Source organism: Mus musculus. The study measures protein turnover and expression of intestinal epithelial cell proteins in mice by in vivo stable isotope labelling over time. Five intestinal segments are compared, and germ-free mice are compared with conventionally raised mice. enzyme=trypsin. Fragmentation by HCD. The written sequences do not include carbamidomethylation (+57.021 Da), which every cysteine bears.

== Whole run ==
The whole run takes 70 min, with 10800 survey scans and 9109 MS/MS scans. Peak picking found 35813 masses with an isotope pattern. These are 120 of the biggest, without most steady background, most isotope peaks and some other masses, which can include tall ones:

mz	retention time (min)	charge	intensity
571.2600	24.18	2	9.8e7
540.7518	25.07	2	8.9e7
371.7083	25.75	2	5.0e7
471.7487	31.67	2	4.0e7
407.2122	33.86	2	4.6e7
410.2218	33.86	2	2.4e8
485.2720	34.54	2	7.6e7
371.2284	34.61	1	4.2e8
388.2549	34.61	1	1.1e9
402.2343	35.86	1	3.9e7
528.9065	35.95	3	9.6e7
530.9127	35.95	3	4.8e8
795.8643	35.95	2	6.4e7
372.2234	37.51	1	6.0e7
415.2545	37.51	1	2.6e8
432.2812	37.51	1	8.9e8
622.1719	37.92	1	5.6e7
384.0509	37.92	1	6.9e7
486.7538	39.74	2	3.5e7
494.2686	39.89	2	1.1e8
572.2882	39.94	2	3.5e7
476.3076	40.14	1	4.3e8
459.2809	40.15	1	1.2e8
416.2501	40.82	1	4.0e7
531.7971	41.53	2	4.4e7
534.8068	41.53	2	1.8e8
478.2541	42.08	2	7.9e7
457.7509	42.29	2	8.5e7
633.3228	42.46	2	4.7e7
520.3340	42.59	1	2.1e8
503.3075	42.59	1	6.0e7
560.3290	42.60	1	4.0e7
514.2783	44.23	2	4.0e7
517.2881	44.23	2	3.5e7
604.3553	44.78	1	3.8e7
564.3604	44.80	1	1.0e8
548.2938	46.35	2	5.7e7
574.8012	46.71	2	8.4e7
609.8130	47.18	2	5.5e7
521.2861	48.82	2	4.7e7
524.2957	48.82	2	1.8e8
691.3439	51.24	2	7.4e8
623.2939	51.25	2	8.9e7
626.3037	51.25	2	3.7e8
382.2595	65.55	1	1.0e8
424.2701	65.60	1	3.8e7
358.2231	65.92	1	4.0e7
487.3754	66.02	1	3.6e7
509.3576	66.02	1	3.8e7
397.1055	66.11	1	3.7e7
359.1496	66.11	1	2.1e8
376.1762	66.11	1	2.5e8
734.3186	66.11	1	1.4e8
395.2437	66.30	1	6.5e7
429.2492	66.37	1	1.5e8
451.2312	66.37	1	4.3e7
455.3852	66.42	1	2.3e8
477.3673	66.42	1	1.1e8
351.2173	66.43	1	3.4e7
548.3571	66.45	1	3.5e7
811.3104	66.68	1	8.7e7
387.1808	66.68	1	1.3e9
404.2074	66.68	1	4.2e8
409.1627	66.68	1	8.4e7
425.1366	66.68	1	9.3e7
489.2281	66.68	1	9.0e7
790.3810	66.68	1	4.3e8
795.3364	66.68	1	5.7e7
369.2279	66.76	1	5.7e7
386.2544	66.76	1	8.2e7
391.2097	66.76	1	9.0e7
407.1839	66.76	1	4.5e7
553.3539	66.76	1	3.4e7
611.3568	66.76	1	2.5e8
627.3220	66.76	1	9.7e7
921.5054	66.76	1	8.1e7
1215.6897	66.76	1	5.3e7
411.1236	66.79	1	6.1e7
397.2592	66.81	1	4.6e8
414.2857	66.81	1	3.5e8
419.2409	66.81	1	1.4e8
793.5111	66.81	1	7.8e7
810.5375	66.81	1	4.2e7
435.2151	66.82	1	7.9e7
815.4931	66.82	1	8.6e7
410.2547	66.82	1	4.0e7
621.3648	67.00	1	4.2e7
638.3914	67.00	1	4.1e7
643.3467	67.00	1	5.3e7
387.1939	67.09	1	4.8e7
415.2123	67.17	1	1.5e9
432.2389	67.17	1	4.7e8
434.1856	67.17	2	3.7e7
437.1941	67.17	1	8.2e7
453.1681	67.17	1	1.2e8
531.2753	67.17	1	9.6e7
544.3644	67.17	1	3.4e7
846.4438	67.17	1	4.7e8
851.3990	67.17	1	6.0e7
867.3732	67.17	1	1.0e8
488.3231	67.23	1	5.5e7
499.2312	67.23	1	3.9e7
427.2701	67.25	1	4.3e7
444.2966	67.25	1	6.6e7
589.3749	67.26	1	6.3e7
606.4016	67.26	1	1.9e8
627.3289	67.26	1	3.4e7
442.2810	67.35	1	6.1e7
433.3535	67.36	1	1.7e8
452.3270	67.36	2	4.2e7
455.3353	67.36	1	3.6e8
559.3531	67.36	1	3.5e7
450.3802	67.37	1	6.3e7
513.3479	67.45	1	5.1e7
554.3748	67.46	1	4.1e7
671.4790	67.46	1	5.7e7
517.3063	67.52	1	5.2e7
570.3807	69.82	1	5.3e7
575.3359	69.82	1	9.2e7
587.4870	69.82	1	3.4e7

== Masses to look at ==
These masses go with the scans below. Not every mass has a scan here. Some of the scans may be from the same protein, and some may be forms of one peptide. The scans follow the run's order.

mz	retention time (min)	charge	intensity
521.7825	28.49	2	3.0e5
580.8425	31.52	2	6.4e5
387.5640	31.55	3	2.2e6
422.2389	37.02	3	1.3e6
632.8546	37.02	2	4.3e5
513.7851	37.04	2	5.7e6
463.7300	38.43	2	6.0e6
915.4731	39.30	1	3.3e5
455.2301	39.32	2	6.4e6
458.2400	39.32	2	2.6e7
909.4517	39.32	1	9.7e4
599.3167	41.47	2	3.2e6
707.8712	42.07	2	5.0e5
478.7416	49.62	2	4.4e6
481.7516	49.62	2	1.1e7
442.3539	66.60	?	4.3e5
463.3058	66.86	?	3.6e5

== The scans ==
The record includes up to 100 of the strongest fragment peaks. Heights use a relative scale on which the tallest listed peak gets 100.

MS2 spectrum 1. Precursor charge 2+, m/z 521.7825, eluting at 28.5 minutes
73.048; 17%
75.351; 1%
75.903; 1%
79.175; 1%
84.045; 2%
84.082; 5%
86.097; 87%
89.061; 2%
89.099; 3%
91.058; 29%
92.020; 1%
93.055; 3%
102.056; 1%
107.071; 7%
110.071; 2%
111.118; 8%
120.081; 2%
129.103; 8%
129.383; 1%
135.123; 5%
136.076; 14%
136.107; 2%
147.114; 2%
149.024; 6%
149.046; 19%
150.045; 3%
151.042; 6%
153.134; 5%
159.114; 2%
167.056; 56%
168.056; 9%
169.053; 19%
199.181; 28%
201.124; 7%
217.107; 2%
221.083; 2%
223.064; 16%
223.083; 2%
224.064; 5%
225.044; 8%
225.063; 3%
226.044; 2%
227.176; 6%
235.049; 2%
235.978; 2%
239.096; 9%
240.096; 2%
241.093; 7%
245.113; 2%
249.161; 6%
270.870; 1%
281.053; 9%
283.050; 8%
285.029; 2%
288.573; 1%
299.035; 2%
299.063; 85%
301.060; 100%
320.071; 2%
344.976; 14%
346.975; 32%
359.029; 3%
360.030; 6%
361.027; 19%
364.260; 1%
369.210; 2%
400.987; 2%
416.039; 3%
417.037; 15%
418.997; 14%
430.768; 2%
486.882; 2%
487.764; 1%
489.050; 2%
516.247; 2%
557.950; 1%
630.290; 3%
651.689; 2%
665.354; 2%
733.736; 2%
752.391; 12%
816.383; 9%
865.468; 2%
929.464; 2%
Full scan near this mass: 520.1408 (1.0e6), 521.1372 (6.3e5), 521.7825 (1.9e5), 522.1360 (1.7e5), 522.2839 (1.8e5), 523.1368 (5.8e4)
Assigned peaks: 153.134 (y1+ +K[+6.0201]), 369.210 (y3+ +TD), 516.247 (y4+ +M[+15.9949]), 630.290 (y5+ +N), 816.383 (y7+ +SV), 929.464 (y8+ +L), 227.176 (b2+ +IL), 135.123 (y1-H2O+), 136.107 (y1-NH3+), 752.391 (y7-CH4SO+), 199.181 (a2+), 86.097 (immonium L/I)
Shortlist: {"ILSVNM[+15.9949]TDK[+6.0201]": "70%"}
From: Sucrase-isomaltase, intestinal (Mgam, A0A571BF69), if the peptide is right

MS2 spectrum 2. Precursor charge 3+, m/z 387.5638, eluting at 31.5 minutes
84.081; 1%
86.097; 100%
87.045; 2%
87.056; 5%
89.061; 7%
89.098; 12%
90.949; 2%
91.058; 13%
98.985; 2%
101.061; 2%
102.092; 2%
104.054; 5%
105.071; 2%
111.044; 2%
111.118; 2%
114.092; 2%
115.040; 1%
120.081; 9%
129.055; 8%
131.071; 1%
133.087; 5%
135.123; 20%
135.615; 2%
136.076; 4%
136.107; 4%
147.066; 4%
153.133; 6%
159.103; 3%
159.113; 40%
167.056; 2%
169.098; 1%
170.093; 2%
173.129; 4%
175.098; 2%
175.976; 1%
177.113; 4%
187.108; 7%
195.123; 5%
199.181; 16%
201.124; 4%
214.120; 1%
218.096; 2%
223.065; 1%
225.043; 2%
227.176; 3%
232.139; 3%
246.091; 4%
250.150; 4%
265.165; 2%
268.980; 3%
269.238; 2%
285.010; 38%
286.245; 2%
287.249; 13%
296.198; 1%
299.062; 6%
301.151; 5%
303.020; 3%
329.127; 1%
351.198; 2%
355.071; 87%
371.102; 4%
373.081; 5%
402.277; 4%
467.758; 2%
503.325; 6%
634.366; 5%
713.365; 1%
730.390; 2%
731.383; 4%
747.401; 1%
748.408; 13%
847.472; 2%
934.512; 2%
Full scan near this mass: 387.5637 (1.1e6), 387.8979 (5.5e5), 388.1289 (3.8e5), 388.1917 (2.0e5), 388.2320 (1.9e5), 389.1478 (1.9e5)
Assigned peaks: 153.133 (y1+ +K[+6.0201]), 287.249 (y2+ +K[+6.0201]), 402.277 (y3+ +D), 503.325 (y4+ +T), 634.366 (y5+ +M), 748.408 (y6+ +N), 847.472 (y7+ +V), 934.512 (y8+ +S), 467.758 (y8++), 227.176 (b2+ +IL), 135.123 (y1-H2O+), 136.107 (y1-NH3+), 269.238 (y2-H2O+), 135.615 (y2-NH3++), 731.383 (y6-NH3+), 296.198 (b3-H2O+), 199.181 (a2+), 301.151 (internal SVN), 351.198 (internal TDK[+6.0201]), 86.097 (immonium L/I), 87.056 (immonium N), 104.054 (immonium M)
Shortlist: {"ILSVNMTDK[+6.0201]K[+6.0201]": "99%"}
From: Sucrase-isomaltase, intestinal (Mgam, A0A571BF69)

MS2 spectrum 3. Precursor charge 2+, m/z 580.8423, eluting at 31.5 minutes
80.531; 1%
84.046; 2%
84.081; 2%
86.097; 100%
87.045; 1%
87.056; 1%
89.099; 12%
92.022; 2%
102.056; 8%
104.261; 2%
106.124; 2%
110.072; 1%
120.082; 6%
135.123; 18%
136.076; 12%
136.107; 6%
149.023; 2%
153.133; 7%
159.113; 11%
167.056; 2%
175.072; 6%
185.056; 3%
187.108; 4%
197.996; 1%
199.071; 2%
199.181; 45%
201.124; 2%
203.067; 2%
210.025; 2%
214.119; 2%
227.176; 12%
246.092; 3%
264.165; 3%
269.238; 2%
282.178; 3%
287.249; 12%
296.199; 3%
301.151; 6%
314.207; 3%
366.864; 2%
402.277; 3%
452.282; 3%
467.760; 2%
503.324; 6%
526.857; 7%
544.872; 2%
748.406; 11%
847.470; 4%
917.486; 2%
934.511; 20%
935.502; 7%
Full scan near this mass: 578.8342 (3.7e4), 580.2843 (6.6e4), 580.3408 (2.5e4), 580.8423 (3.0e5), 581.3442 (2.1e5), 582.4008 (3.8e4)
Same neutral mass as scan 2, in a different charge state and at about the same time. Recurring here: that scan's y1+, y2+, y3+, y4+, y6+, y7+, y8+ and y8++.
Assigned peaks: 153.133 (y1+ +K[+6.0201]), 287.249 (y2+ +K[+6.0201]), 402.277 (y3+ +D), 503.324 (y4+ +T), 748.406 (y6+ +NM), 847.470 (y7+ +V), 934.511 (y8+ +S), 467.760 (y8++), 227.176 (b2+ +IL), 314.207 (b3+ +S), 135.123 (y1-H2O+), 136.107 (y1-NH3+), 269.238 (y2-H2O+), 917.486 (y8-NH3+), 296.199 (b3-H2O+), 199.181 (a2+), 159.113 (internal SV-CO), 187.108 (internal SV), 201.124 (internal LS), 214.119 (internal VN), 246.092 (internal NM), 301.151 (internal SVN), 86.097 (immonium L/I), 87.056 (immonium N)
Shortlist: {"ILSVNMTDK[+6.0201]K[+6.0201]": "99%"}
From: Sucrase-isomaltase, intestinal (Mgam, A0A571BF69)

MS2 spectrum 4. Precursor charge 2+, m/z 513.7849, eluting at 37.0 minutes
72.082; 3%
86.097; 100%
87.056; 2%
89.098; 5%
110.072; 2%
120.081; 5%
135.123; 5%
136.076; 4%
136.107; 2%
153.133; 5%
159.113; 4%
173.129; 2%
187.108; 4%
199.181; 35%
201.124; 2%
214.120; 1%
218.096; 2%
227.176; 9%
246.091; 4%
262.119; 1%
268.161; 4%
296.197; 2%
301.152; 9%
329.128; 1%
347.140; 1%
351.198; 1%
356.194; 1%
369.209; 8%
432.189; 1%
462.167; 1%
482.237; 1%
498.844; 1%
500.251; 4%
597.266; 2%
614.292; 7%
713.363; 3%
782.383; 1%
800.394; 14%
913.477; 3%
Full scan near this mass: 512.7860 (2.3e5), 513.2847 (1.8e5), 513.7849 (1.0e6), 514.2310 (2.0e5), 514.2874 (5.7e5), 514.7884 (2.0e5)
Against scan 2, the neutral mass is about 134.11 Da lighter. Shared peaks include scan 2's b2+ and y1+. Shifted by that mass: scan 2's y3+ to 268.161 (y2+ here), y4+ to 369.209 (y3+ here), y5+ to 500.251 (y4+ here), y6+ to 614.292 (y5+ here), y7+ to 713.363 (y6+ here).
Assigned peaks: 153.133 (y1+ +K[+6.0201]), 268.161 (y2+ +D), 369.209 (y3+ +T), 500.251 (y4+ +M), 614.292 (y5+ +N), 713.363 (y6+ +V), 800.394 (y7+ +S), 913.477 (y8+ +L), 227.176 (b2+ +IL), 135.123 (y1-H2O+), 136.107 (y1-NH3+), 351.198 (y3-H2O+), 482.237 (y4-H2O+), 597.266 (y5-NH3+), 782.383 (y7-H2O+), 296.197 (b3-H2O+), 199.181 (a2+), 159.113 (internal SV-CO), 173.129 (internal LS-CO), 187.108 (internal SV), 201.124 (internal LS), 214.120 (internal VN), 218.096 (internal NM-CO), 246.091 (internal NM), 301.152 (internal SVN), 329.128 (internal NMT-H2O), 347.140 (internal NMT), 432.189 (internal SVNM), 462.167 (internal NMTD), 72.082 (immonium V), 86.097 (immonium L/I), 87.056 (immonium N)
Shortlist: {"ILSVNMTDK[+6.0201]": "99%"}
From: Sucrase-isomaltase, intestinal (Mgam, A0A571BF69)

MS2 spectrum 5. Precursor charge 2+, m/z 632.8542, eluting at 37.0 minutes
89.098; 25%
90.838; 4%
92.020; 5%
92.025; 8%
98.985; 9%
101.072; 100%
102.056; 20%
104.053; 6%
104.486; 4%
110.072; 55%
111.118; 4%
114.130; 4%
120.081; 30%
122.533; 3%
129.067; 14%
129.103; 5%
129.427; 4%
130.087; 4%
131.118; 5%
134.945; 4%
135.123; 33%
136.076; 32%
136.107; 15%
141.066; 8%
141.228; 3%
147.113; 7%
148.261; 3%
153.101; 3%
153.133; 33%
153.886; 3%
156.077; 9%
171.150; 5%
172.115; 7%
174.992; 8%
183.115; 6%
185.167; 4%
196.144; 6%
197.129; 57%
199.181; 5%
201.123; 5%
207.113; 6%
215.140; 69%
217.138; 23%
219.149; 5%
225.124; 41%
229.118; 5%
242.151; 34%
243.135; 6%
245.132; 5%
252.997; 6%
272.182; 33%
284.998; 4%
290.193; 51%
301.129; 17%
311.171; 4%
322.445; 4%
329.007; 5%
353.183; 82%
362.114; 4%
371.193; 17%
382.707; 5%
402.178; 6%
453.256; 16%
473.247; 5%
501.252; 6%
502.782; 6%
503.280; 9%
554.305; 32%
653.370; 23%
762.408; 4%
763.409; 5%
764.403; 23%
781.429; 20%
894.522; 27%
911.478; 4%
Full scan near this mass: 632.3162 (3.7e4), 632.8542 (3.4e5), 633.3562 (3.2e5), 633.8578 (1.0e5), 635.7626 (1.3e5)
Assigned peaks: 153.133 (y1+ +K[+6.0201]), 290.193 (y2+ +H), 453.256 (y3+ +Y), 554.305 (y4+ +T), 653.370 (y5+ +V), 781.429 (y6+ +Q), 894.522 (y7+ +L), 243.135 (b2+ +EL), 371.193 (b3+ +Q), 135.123 (y1-H2O+), 136.107 (y1-NH3+), 272.182 (y2-H2O+), 764.403 (y6-NH3+), 382.707 (y6-NH3++), 502.782 (y8-H2O++), 503.280 (y8-NH3++), 225.124 (b2-H2O+), 353.183 (b3-H2O+), 102.056 (a1+), 215.140 (a2+), 183.115 (internal VT-H2O), 201.123 (internal VT), 242.151 (internal LQ), 301.129 (internal YH), 402.178 (internal TYH), 101.072 (immonium Q), 110.072 (immonium H), 136.076 (immonium Y)
Shortlist: {"ELQLQVTYHK[+6.0201]": "99%"}
From: Sucrase-isomaltase, intestinal (Mgam, A0A571BF69)

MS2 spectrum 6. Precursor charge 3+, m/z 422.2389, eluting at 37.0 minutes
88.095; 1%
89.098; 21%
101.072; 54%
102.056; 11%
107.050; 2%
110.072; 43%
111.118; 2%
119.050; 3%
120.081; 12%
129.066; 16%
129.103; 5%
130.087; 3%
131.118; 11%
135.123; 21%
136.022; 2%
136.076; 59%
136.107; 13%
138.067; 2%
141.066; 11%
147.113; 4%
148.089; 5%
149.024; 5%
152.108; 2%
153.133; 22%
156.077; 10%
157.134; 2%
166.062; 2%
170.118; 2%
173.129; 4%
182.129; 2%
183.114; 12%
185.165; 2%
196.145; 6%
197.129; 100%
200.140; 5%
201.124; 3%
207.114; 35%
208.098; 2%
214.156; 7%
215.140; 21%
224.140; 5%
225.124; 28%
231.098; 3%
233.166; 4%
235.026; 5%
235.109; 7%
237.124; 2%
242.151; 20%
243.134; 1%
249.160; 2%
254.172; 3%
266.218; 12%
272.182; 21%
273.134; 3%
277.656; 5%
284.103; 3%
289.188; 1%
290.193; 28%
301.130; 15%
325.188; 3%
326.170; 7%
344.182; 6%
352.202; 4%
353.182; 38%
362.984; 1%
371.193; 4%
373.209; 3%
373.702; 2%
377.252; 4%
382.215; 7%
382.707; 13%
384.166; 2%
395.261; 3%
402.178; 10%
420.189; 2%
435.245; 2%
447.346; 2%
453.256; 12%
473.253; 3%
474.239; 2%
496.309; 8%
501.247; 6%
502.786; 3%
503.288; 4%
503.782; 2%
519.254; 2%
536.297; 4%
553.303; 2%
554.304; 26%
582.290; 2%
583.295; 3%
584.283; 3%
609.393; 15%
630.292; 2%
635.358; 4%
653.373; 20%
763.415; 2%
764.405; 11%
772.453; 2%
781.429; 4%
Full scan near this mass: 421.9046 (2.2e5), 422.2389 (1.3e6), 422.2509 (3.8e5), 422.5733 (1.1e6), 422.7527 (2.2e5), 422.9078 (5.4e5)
The same neutral mass as scan 5, in a different charge state and at about the same time. Recurring here: scan 5's b2+, b3+, y1+, y2+, y3+, y4+, y5+ and y6+.
Assigned peaks: 153.133 (y1+ +K[+6.0201]), 290.193 (y2+ +H), 453.256 (y3+ +Y), 554.304 (y4+ +T), 277.656 (y4++), 653.373 (y5+ +V), 781.429 (y6+ +Q), 243.134 (b2+ +EL), 371.193 (b3+ +Q), 135.123 (y1-H2O+), 136.107 (y1-NH3+), 272.182 (y2-H2O+), 435.245 (y3-H2O+), 536.297 (y4-H2O+), 635.358 (y5-H2O+), 763.415 (y6-H2O+), 764.405 (y6-NH3+), 382.215 (y6-H2O++), 382.707 (y6-NH3++), 502.786 (y8-H2O++), 225.124 (b2-H2O+), 353.182 (b3-H2O+), 102.056 (a1+), 215.140 (a2+), 384.166 (internal TYH-H2O), 402.178 (internal TYH), 501.247 (internal VTYH), 101.072 (immonium Q), 110.072 (immonium H), 136.076 (immonium Y)
Shortlist: {"ELQLQVTYHK[+6.0201]": "99%"}
From: Sucrase-isomaltase, intestinal (Mgam, A0A571BF69)

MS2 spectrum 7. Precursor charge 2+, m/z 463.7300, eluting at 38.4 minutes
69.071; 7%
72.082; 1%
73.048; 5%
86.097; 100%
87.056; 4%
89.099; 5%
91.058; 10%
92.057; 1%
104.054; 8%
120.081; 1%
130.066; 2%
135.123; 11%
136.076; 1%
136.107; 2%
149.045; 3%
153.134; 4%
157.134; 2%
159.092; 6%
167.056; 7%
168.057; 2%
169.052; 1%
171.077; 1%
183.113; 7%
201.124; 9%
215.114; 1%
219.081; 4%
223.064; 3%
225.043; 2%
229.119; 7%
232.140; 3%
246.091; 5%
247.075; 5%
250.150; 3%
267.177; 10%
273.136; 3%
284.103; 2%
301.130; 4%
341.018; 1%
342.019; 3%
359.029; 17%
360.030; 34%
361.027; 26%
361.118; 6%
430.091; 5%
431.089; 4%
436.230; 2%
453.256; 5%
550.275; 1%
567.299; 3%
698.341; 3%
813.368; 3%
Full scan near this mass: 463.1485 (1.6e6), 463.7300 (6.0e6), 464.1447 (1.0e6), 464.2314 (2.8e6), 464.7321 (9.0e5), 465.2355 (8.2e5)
Assigned peaks: 153.134 (y1+ +K[+6.0201]), 267.177 (y2+ +N), 453.256 (y3+ +W), 567.299 (y4+ +N), 698.341 (y5+ +M), 813.368 (y6+ +D), 229.119 (b2+ +ID), 135.123 (y1-H2O+), 136.107 (y1-NH3+), 250.150 (y2-NH3+), 436.230 (y3-NH3+), 550.275 (y4-NH3+), 201.124 (a2+), 219.081 (internal DM-CO), 246.091 (internal MN), 247.075 (internal DM), 273.136 (internal NW-CO), 301.130 (internal NW), 361.118 (internal DMN), 86.097 (immonium L/I), 87.056 (immonium N), 104.054 (immonium M), 159.092 (immonium W)
Shortlist: {"IDMNWNK[+6.0201]": "98%"}
From: Sucrase-isomaltase, intestinal (Mgam, A0A571BF69)

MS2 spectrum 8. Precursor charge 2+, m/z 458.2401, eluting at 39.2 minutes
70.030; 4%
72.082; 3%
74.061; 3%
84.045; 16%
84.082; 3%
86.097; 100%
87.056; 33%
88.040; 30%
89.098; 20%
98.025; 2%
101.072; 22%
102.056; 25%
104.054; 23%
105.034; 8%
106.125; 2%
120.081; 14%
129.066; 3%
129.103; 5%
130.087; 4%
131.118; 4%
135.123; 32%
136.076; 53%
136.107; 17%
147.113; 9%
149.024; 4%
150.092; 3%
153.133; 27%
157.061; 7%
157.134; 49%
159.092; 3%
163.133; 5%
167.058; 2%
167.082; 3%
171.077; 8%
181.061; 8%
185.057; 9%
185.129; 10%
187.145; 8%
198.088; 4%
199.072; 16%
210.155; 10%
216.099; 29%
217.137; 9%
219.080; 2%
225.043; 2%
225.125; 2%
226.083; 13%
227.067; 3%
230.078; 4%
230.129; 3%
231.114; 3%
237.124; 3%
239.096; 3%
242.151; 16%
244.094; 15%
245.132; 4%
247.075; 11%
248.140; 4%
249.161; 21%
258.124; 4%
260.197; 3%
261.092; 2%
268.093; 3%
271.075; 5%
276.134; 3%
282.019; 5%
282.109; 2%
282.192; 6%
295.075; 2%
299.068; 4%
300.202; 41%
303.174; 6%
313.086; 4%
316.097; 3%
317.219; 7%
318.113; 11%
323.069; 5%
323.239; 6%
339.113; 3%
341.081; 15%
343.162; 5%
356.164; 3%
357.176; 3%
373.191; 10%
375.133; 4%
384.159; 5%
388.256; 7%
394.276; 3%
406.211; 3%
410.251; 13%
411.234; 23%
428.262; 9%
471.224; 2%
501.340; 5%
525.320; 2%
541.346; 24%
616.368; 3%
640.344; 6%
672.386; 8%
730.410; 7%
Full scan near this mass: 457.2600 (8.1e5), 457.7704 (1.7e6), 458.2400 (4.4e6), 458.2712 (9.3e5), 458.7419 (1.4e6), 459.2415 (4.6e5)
Assigned peaks: 153.133 (y1+ +K[+6.0201]), 300.202 (y2+ +F), 428.262 (y3+ +Q), 541.346 (y4+ +L), 672.386 (y5+ +M), 244.094 (b2+ +NE), 375.133 (b3+ +M), 135.123 (y1-H2O+), 136.107 (y1-NH3+), 282.192 (y2-H2O+), 410.251 (y3-H2O+), 411.234 (y3-NH3+), 226.083 (b2-H2O+), 227.067 (b2-NH3+), 87.056 (a1+), 216.099 (a2+), 373.191 (internal MLQ), 84.045 (immonium E-H2O), 86.097 (immonium L/I), 101.072 (immonium Q), 102.056 (immonium E), 104.054 (immonium M), 120.081 (immonium F)
Shortlist: {"NEMLQFK[+6.0201]": "99%"}
From: Sucrase-isomaltase, intestinal (Mgam, A0A571BF69)

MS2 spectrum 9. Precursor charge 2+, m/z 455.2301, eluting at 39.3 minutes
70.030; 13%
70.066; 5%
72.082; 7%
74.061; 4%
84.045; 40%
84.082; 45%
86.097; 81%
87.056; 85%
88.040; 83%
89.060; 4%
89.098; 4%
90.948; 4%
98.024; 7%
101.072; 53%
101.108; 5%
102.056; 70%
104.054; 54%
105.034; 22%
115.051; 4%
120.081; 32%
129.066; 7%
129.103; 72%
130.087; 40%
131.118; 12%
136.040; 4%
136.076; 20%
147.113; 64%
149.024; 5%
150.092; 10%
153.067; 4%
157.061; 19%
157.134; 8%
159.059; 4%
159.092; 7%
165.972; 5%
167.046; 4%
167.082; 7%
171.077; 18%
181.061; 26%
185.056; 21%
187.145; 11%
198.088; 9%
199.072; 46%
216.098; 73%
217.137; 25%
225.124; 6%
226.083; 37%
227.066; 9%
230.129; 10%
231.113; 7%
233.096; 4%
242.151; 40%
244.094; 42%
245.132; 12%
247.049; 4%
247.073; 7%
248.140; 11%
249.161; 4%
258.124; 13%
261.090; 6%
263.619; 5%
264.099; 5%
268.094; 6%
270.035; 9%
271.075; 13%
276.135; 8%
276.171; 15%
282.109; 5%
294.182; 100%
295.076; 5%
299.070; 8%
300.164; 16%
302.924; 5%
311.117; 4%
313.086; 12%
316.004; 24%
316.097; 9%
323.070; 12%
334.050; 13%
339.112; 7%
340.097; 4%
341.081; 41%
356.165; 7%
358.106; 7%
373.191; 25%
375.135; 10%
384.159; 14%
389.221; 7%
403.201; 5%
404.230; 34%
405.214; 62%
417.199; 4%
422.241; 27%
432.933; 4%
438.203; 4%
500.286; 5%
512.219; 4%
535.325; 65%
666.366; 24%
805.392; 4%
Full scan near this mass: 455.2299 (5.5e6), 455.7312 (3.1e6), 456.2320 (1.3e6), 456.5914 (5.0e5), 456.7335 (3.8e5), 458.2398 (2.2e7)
Against scan 8, the neutral mass is about 6.02 Da lighter. Recurring here: scan 8's b2+ and b3+. Moved by the same mass: that scan's y1+ to 147.113, y2+ to 294.182, y3+ to 422.241, y4+ to 535.325, y5+ to 666.366.
Assigned peaks: 147.113 (y1+ +K), 294.182 (y2+ +F), 422.241 (y3+ +Q), 535.325 (y4+ +L), 666.366 (y5+ +M), 244.094 (b2+ +NE), 375.135 (b3+ +M), 129.103 (y1-H2O+), 130.087 (y1-NH3+), 276.171 (y2-H2O+), 404.230 (y3-H2O+), 405.214 (y3-NH3+), 226.083 (b2-H2O+), 227.066 (b2-NH3+), 358.106 (b3-NH3+), 87.056 (a1+), 216.098 (a2+), 217.137 (internal ML-CO), 233.096 (internal EM-CO), 242.151 (internal LQ), 245.132 (internal ML), 248.140 (internal QF-CO), 261.090 (internal EM), 276.135 (internal QF), 373.191 (internal MLQ), 389.221 (internal LQF), 84.045 (immonium E-H2O), 84.082 (immonium K-NH3), 86.097 (immonium L/I), 101.072 (immonium Q), 101.108 (immonium K), 102.056 (immonium E), 104.054 (immonium M), 120.081 (immonium F)
Shortlist: {"NEMLQFK": "95%"}
From: Sucrase-isomaltase, intestinal (Mgam, A0A571BF69)

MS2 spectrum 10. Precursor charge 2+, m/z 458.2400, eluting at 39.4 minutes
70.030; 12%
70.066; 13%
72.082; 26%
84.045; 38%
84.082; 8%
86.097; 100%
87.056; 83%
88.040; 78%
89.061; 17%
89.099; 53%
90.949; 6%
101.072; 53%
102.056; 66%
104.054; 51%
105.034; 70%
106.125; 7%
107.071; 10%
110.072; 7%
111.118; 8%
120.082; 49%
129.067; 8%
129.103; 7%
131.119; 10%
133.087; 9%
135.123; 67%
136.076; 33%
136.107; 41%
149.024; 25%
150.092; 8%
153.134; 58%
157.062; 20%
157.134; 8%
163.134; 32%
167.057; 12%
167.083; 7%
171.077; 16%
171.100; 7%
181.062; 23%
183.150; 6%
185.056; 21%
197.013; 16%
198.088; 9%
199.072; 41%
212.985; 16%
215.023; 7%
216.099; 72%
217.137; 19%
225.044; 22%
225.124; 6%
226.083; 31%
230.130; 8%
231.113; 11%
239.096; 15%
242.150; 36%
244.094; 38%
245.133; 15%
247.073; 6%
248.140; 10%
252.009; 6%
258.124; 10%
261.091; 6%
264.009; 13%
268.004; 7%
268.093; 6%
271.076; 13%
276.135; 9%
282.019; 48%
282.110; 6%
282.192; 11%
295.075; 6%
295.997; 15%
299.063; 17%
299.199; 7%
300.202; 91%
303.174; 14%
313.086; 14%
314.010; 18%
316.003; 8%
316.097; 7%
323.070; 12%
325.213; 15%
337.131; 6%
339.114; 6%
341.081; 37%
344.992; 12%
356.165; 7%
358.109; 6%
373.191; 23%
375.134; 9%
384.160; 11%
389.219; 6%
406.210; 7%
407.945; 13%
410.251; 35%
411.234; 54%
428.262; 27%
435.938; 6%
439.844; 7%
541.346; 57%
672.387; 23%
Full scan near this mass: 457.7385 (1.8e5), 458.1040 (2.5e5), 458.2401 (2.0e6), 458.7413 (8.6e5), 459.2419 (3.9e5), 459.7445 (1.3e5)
Same precursor as scan 8 and at about the same time. Shared peaks include scan 8's b2+, b3+, y1+, y2+, y3+, y4+ and y5+.
Assigned peaks: 153.134 (y1+ +K[+6.0201]), 300.202 (y2+ +F), 428.262 (y3+ +Q), 541.346 (y4+ +L), 672.387 (y5+ +M), 244.094 (b2+ +NE), 375.134 (b3+ +M), 135.123 (y1-H2O+), 136.107 (y1-NH3+), 282.192 (y2-H2O+), 410.251 (y3-H2O+), 411.234 (y3-NH3+), 226.083 (b2-H2O+), 358.109 (b3-NH3+), 87.056 (a1+), 216.099 (a2+), 373.191 (internal MLQ), 389.219 (internal LQF), 84.045 (immonium E-H2O), 86.097 (immonium L/I), 101.072 (immonium Q), 102.056 (immonium E), 104.054 (immonium M), 120.082 (immonium F)
Shortlist: {"NEMLQFK[+6.0201]": "99%"}
From: Sucrase-isomaltase, intestinal (Mgam, A0A571BF69)

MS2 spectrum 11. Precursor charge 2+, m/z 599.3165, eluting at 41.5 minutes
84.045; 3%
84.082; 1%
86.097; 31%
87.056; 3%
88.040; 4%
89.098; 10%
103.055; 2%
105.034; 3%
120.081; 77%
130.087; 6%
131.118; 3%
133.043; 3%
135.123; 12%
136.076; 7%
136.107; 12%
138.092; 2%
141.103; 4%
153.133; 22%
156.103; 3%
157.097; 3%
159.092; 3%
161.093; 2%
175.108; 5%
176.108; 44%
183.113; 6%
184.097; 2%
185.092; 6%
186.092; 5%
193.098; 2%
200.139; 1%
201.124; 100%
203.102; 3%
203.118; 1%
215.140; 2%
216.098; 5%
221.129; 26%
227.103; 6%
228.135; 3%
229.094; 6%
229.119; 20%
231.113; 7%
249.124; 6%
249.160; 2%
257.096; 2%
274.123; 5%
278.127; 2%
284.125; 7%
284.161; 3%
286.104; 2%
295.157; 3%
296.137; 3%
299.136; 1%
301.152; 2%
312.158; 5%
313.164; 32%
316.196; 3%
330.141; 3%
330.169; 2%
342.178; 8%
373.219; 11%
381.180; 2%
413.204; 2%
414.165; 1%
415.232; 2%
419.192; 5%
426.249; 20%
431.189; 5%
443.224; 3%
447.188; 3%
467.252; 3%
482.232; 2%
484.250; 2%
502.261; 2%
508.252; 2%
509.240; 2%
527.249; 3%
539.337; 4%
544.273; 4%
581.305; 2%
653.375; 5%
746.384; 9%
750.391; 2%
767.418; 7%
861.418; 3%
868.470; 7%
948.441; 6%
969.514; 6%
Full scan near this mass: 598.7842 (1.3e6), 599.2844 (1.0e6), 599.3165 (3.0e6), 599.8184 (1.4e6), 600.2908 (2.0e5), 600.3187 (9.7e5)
Assigned peaks: 153.133 (y1+ +K[+6.0201]), 313.164 (y2+ +C), 426.249 (y3+ +L), 539.337 (y4+ +I), 653.375 (y5+ +N), 767.418 (y6+ +N), 868.470 (y7+ +T), 969.514 (y8+ +T), 229.119 (b2+ +DL), 330.169 (b3+ +T), 135.123 (y1-H2O+), 136.107 (y1-NH3+), 296.137 (y2-NH3+), 750.391 (y6-NH3+), 312.158 (b3-H2O+), 413.204 (b4-H2O+), 527.249 (b5-H2O+), 88.040 (a1+), 201.124 (a2+), 175.108 (internal TT-CO), 185.092 (internal TT-H2O), 200.139 (internal NI-CO), 203.102 (internal TT), 215.140 (internal LT), 216.098 (internal TN), 228.135 (internal NI), 229.094 (internal NN), 274.123 (internal LC), 330.141 (internal TNN), 342.178 (internal NNI), 431.189 (internal TTNN), 443.224 (internal TNNI), 86.097 (immonium L/I), 87.056 (immonium N), 133.043 (immonium C(cam))
Shortlist: {"DLTTNNILCK[+6.0201]": "99%"}
From: Sucrase-isomaltase, intestinal (Mgam, A0A571BF69)

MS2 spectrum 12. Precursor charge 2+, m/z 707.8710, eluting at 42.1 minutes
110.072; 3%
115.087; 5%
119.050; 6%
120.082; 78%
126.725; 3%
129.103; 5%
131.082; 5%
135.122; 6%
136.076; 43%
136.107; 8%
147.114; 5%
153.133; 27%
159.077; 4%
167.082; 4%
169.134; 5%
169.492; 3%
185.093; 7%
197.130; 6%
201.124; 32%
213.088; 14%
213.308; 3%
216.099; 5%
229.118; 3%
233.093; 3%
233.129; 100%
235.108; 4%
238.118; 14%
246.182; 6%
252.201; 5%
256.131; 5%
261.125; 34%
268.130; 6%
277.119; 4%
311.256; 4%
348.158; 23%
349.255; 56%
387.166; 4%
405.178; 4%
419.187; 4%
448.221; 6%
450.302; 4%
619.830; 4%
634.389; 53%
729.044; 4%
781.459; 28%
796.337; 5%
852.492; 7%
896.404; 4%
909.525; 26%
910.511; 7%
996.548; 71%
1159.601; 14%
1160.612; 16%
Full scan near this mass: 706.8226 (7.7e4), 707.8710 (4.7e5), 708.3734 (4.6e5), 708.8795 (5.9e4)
Assigned peaks: 153.133 (y1+ +K[+6.0201]), 252.201 (y2+ +V), 349.255 (y3+ +P), 450.302 (y4+ +T), 634.389 (y6+ +PS), 781.459 (y7+ +F), 852.492 (y8+ +A), 909.525 (y9+ +G), 996.548 (y10+ +S), 1159.601 (y11+ +Y), 159.077 (b2+ +AS), 256.131 (b3+ +P), 419.187 (b4+ +Y), 135.122 (y1-H2O+), 136.107 (y1-NH3+), 619.830 (y12-H2O++), 238.118 (b3-H2O+), 131.082 (a2+), 167.082 (internal SP-H2O), 169.134 (internal PV-CO), 185.093 (internal SP), 197.130 (internal PV), 216.099 (internal SGA), 233.129 (internal PY-CO), 261.125 (internal PY), 348.158 (internal SPY), 405.178 (internal PYSG), 120.082 (immonium F), 136.076 (immonium Y), 1160.612 (y11+ M+1)
Shortlist: {"ASPYSGAFPSTPVK[+6.0201]": "99%"}
From: Sucrase-isomaltase, intestinal (Mgam, A0A571BF69)

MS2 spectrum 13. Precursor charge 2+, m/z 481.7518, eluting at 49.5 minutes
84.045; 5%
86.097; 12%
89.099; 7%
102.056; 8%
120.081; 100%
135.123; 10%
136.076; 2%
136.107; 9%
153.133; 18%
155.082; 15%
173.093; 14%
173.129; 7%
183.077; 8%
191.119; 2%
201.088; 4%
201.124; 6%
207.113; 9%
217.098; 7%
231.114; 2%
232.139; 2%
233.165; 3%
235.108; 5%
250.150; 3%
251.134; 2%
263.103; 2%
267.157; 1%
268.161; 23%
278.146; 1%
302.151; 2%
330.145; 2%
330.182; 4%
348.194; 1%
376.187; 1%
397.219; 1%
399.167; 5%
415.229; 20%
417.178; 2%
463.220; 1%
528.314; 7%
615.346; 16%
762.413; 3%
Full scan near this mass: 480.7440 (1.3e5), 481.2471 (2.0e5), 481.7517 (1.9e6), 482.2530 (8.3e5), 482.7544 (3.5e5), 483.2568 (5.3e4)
Assigned peaks: 153.133 (y1+ +K[+6.0201]), 268.161 (y2+ +D), 415.229 (y3+ +F), 528.314 (y4+ +L), 615.346 (y5+ +S), 762.413 (y6+ +F), 201.088 (b2+ +EA), 135.123 (y1-H2O+), 136.107 (y1-NH3+), 250.150 (y2-H2O+), 251.134 (y2-NH3+), 397.219 (y3-H2O+), 183.077 (b2-H2O+), 330.145 (b3-H2O+), 417.178 (b4-H2O+), 102.056 (a1+), 173.093 (a2+), 173.129 (internal SL-CO), 201.124 (internal SL), 207.113 (internal FS-CO), 217.098 (internal FS-H2O), 235.108 (internal FS), 263.103 (internal FD), 330.182 (internal FSL-H2O), 348.194 (internal FSL), 376.187 (internal LFD), 463.220 (internal SLFD), 84.045 (immonium E-H2O), 86.097 (immonium L/I), 120.081 (immonium F)
Shortlist: {"EAFSLFDK[+6.0201]": "99%"}
From: Calmodulin-1 (Calm1, P0DP26) (or a close relative)

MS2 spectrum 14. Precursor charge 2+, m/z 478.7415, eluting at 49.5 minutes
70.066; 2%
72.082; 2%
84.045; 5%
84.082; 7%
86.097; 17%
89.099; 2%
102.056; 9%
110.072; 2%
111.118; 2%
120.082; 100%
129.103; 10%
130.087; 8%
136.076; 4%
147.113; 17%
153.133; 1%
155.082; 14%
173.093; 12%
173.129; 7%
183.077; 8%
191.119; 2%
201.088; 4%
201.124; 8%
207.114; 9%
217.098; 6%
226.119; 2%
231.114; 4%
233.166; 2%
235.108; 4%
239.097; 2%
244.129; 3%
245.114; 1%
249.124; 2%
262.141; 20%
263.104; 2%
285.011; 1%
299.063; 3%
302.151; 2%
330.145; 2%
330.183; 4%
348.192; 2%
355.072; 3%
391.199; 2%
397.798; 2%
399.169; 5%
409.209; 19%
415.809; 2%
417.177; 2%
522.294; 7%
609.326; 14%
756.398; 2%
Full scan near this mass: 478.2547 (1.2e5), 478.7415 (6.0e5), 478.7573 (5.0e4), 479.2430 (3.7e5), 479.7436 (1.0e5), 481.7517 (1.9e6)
Compared with scan 13, this peptide measures about 6.02 Da lighter. The peaks in common include scan 13's b2+. Moved by the same mass: that scan's y1+ to 147.113, y2+ to 262.141, y3+ to 409.209, y4+ to 522.294, y5+ to 609.326.
Assigned peaks: 147.113 (y1+ +K), 262.141 (y2+ +D), 409.209 (y3+ +F), 522.294 (y4+ +L), 609.326 (y5+ +S), 756.398 (y6+ +F), 201.088 (b2+ +EA), 129.103 (y1-H2O+), 130.087 (y1-NH3+), 244.129 (y2-H2O+), 245.114 (y2-NH3+), 391.199 (y3-H2O+), 183.077 (b2-H2O+), 330.145 (b3-H2O+), 417.177 (b4-H2O+), 102.056 (a1+), 173.093 (a2+), 173.129 (internal SL-CO), 201.124 (internal SL), 207.114 (internal FS-CO), 217.098 (internal FS-H2O), 235.108 (internal FS), 263.104 (internal FD), 330.183 (internal FSL-H2O), 348.192 (internal FSL), 84.045 (immonium E-H2O), 84.082 (immonium K-NH3), 86.097 (immonium L/I), 120.082 (immonium F)
Shortlist: {"EAFSLFDK": "99%"}
From: Calmodulin-1 (Calm1, P0DP26) (or a close relative)

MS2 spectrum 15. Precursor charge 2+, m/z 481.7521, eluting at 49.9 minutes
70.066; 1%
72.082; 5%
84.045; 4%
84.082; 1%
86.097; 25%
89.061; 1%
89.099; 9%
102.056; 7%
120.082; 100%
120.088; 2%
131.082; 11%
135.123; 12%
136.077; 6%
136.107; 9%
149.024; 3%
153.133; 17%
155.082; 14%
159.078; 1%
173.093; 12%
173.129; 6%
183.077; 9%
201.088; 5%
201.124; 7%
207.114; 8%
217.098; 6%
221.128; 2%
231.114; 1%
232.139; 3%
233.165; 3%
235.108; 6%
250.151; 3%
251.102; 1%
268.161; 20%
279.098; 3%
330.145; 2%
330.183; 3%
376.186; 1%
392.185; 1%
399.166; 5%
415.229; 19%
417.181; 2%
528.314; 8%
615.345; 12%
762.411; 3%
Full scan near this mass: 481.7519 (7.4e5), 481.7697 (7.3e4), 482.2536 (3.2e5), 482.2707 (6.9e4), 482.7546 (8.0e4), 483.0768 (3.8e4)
Same precursor as scan 13 and at about the same time. Recurring here: that scan's b2+, y1+, y2+, y3+, y4+, y5+ and y6+.
Assigned peaks: 153.133 (y1+ +K[+6.0201]), 268.161 (y2+ +D), 415.229 (y3+ +F), 528.314 (y4+ +L), 615.345 (y5+ +S), 762.411 (y6+ +F), 201.088 (b2+ +EA), 135.123 (y1-H2O+), 136.107 (y1-NH3+), 250.151 (y2-H2O+), 183.077 (b2-H2O+), 330.145 (b3-H2O+), 417.181 (b4-H2O+), 102.056 (a1+), 173.093 (a2+), 173.129 (internal SL-CO), 201.124 (internal SL), 207.114 (internal FS-CO), 217.098 (internal FS-H2O), 235.108 (internal FS), 376.186 (internal LFD), 84.045 (immonium E-H2O), 86.097 (immonium L/I), 120.082 (immonium F)
Shortlist: {"EAFSLFDK[+6.0201]": "99%"}
From: Calmodulin-1 (Calm1, P0DP26) (or a close relative)

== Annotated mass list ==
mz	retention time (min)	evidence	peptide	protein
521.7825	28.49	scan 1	ILSVNM[+15.9949]TDK[+6.0201] (uncertain)	Mgam, if the peptide is right
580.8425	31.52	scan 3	ILSVNMTDK[+6.0201]K[+6.0201]	Mgam
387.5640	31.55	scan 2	ILSVNMTDK[+6.0201]K[+6.0201]	Mgam
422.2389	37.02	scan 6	ELQLQVTYHK[+6.0201]	Mgam
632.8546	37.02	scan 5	ELQLQVTYHK[+6.0201]	Mgam
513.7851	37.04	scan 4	ILSVNMTDK[+6.0201]	Mgam
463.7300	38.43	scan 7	IDMNWNK[+6.0201]	Mgam
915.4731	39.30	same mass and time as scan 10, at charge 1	NEMLQFK[+6.0201]	Mgam
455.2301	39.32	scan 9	NEMLQFK	Mgam
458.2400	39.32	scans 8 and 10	NEMLQFK[+6.0201]	Mgam
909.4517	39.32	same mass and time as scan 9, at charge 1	NEMLQFK	Mgam
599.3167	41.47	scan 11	DLTTNNILCK[+6.0201]	Mgam
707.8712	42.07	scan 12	ASPYSGAFPSTPVK[+6.0201]	Mgam
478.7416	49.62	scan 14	EAFSLFDK	Calm1 (or a close relative)
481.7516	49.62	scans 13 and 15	EAFSLFDK[+6.0201]	Calm1 (or a close relative)
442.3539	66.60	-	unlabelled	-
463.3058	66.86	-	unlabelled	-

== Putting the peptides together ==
- Scans 2, 3, 4, 5, 6, 7, 8, 9, 10, 11 and 12: 7 peptides of Sucrase-isomaltase, intestinal (Mgam, A0A571BF69). These scans cover residues 1021-1027, 2628-2637, 2786-2809, 2907-2913 and 3593-3602 of its 3616 residues. Scan 1 may belong here too.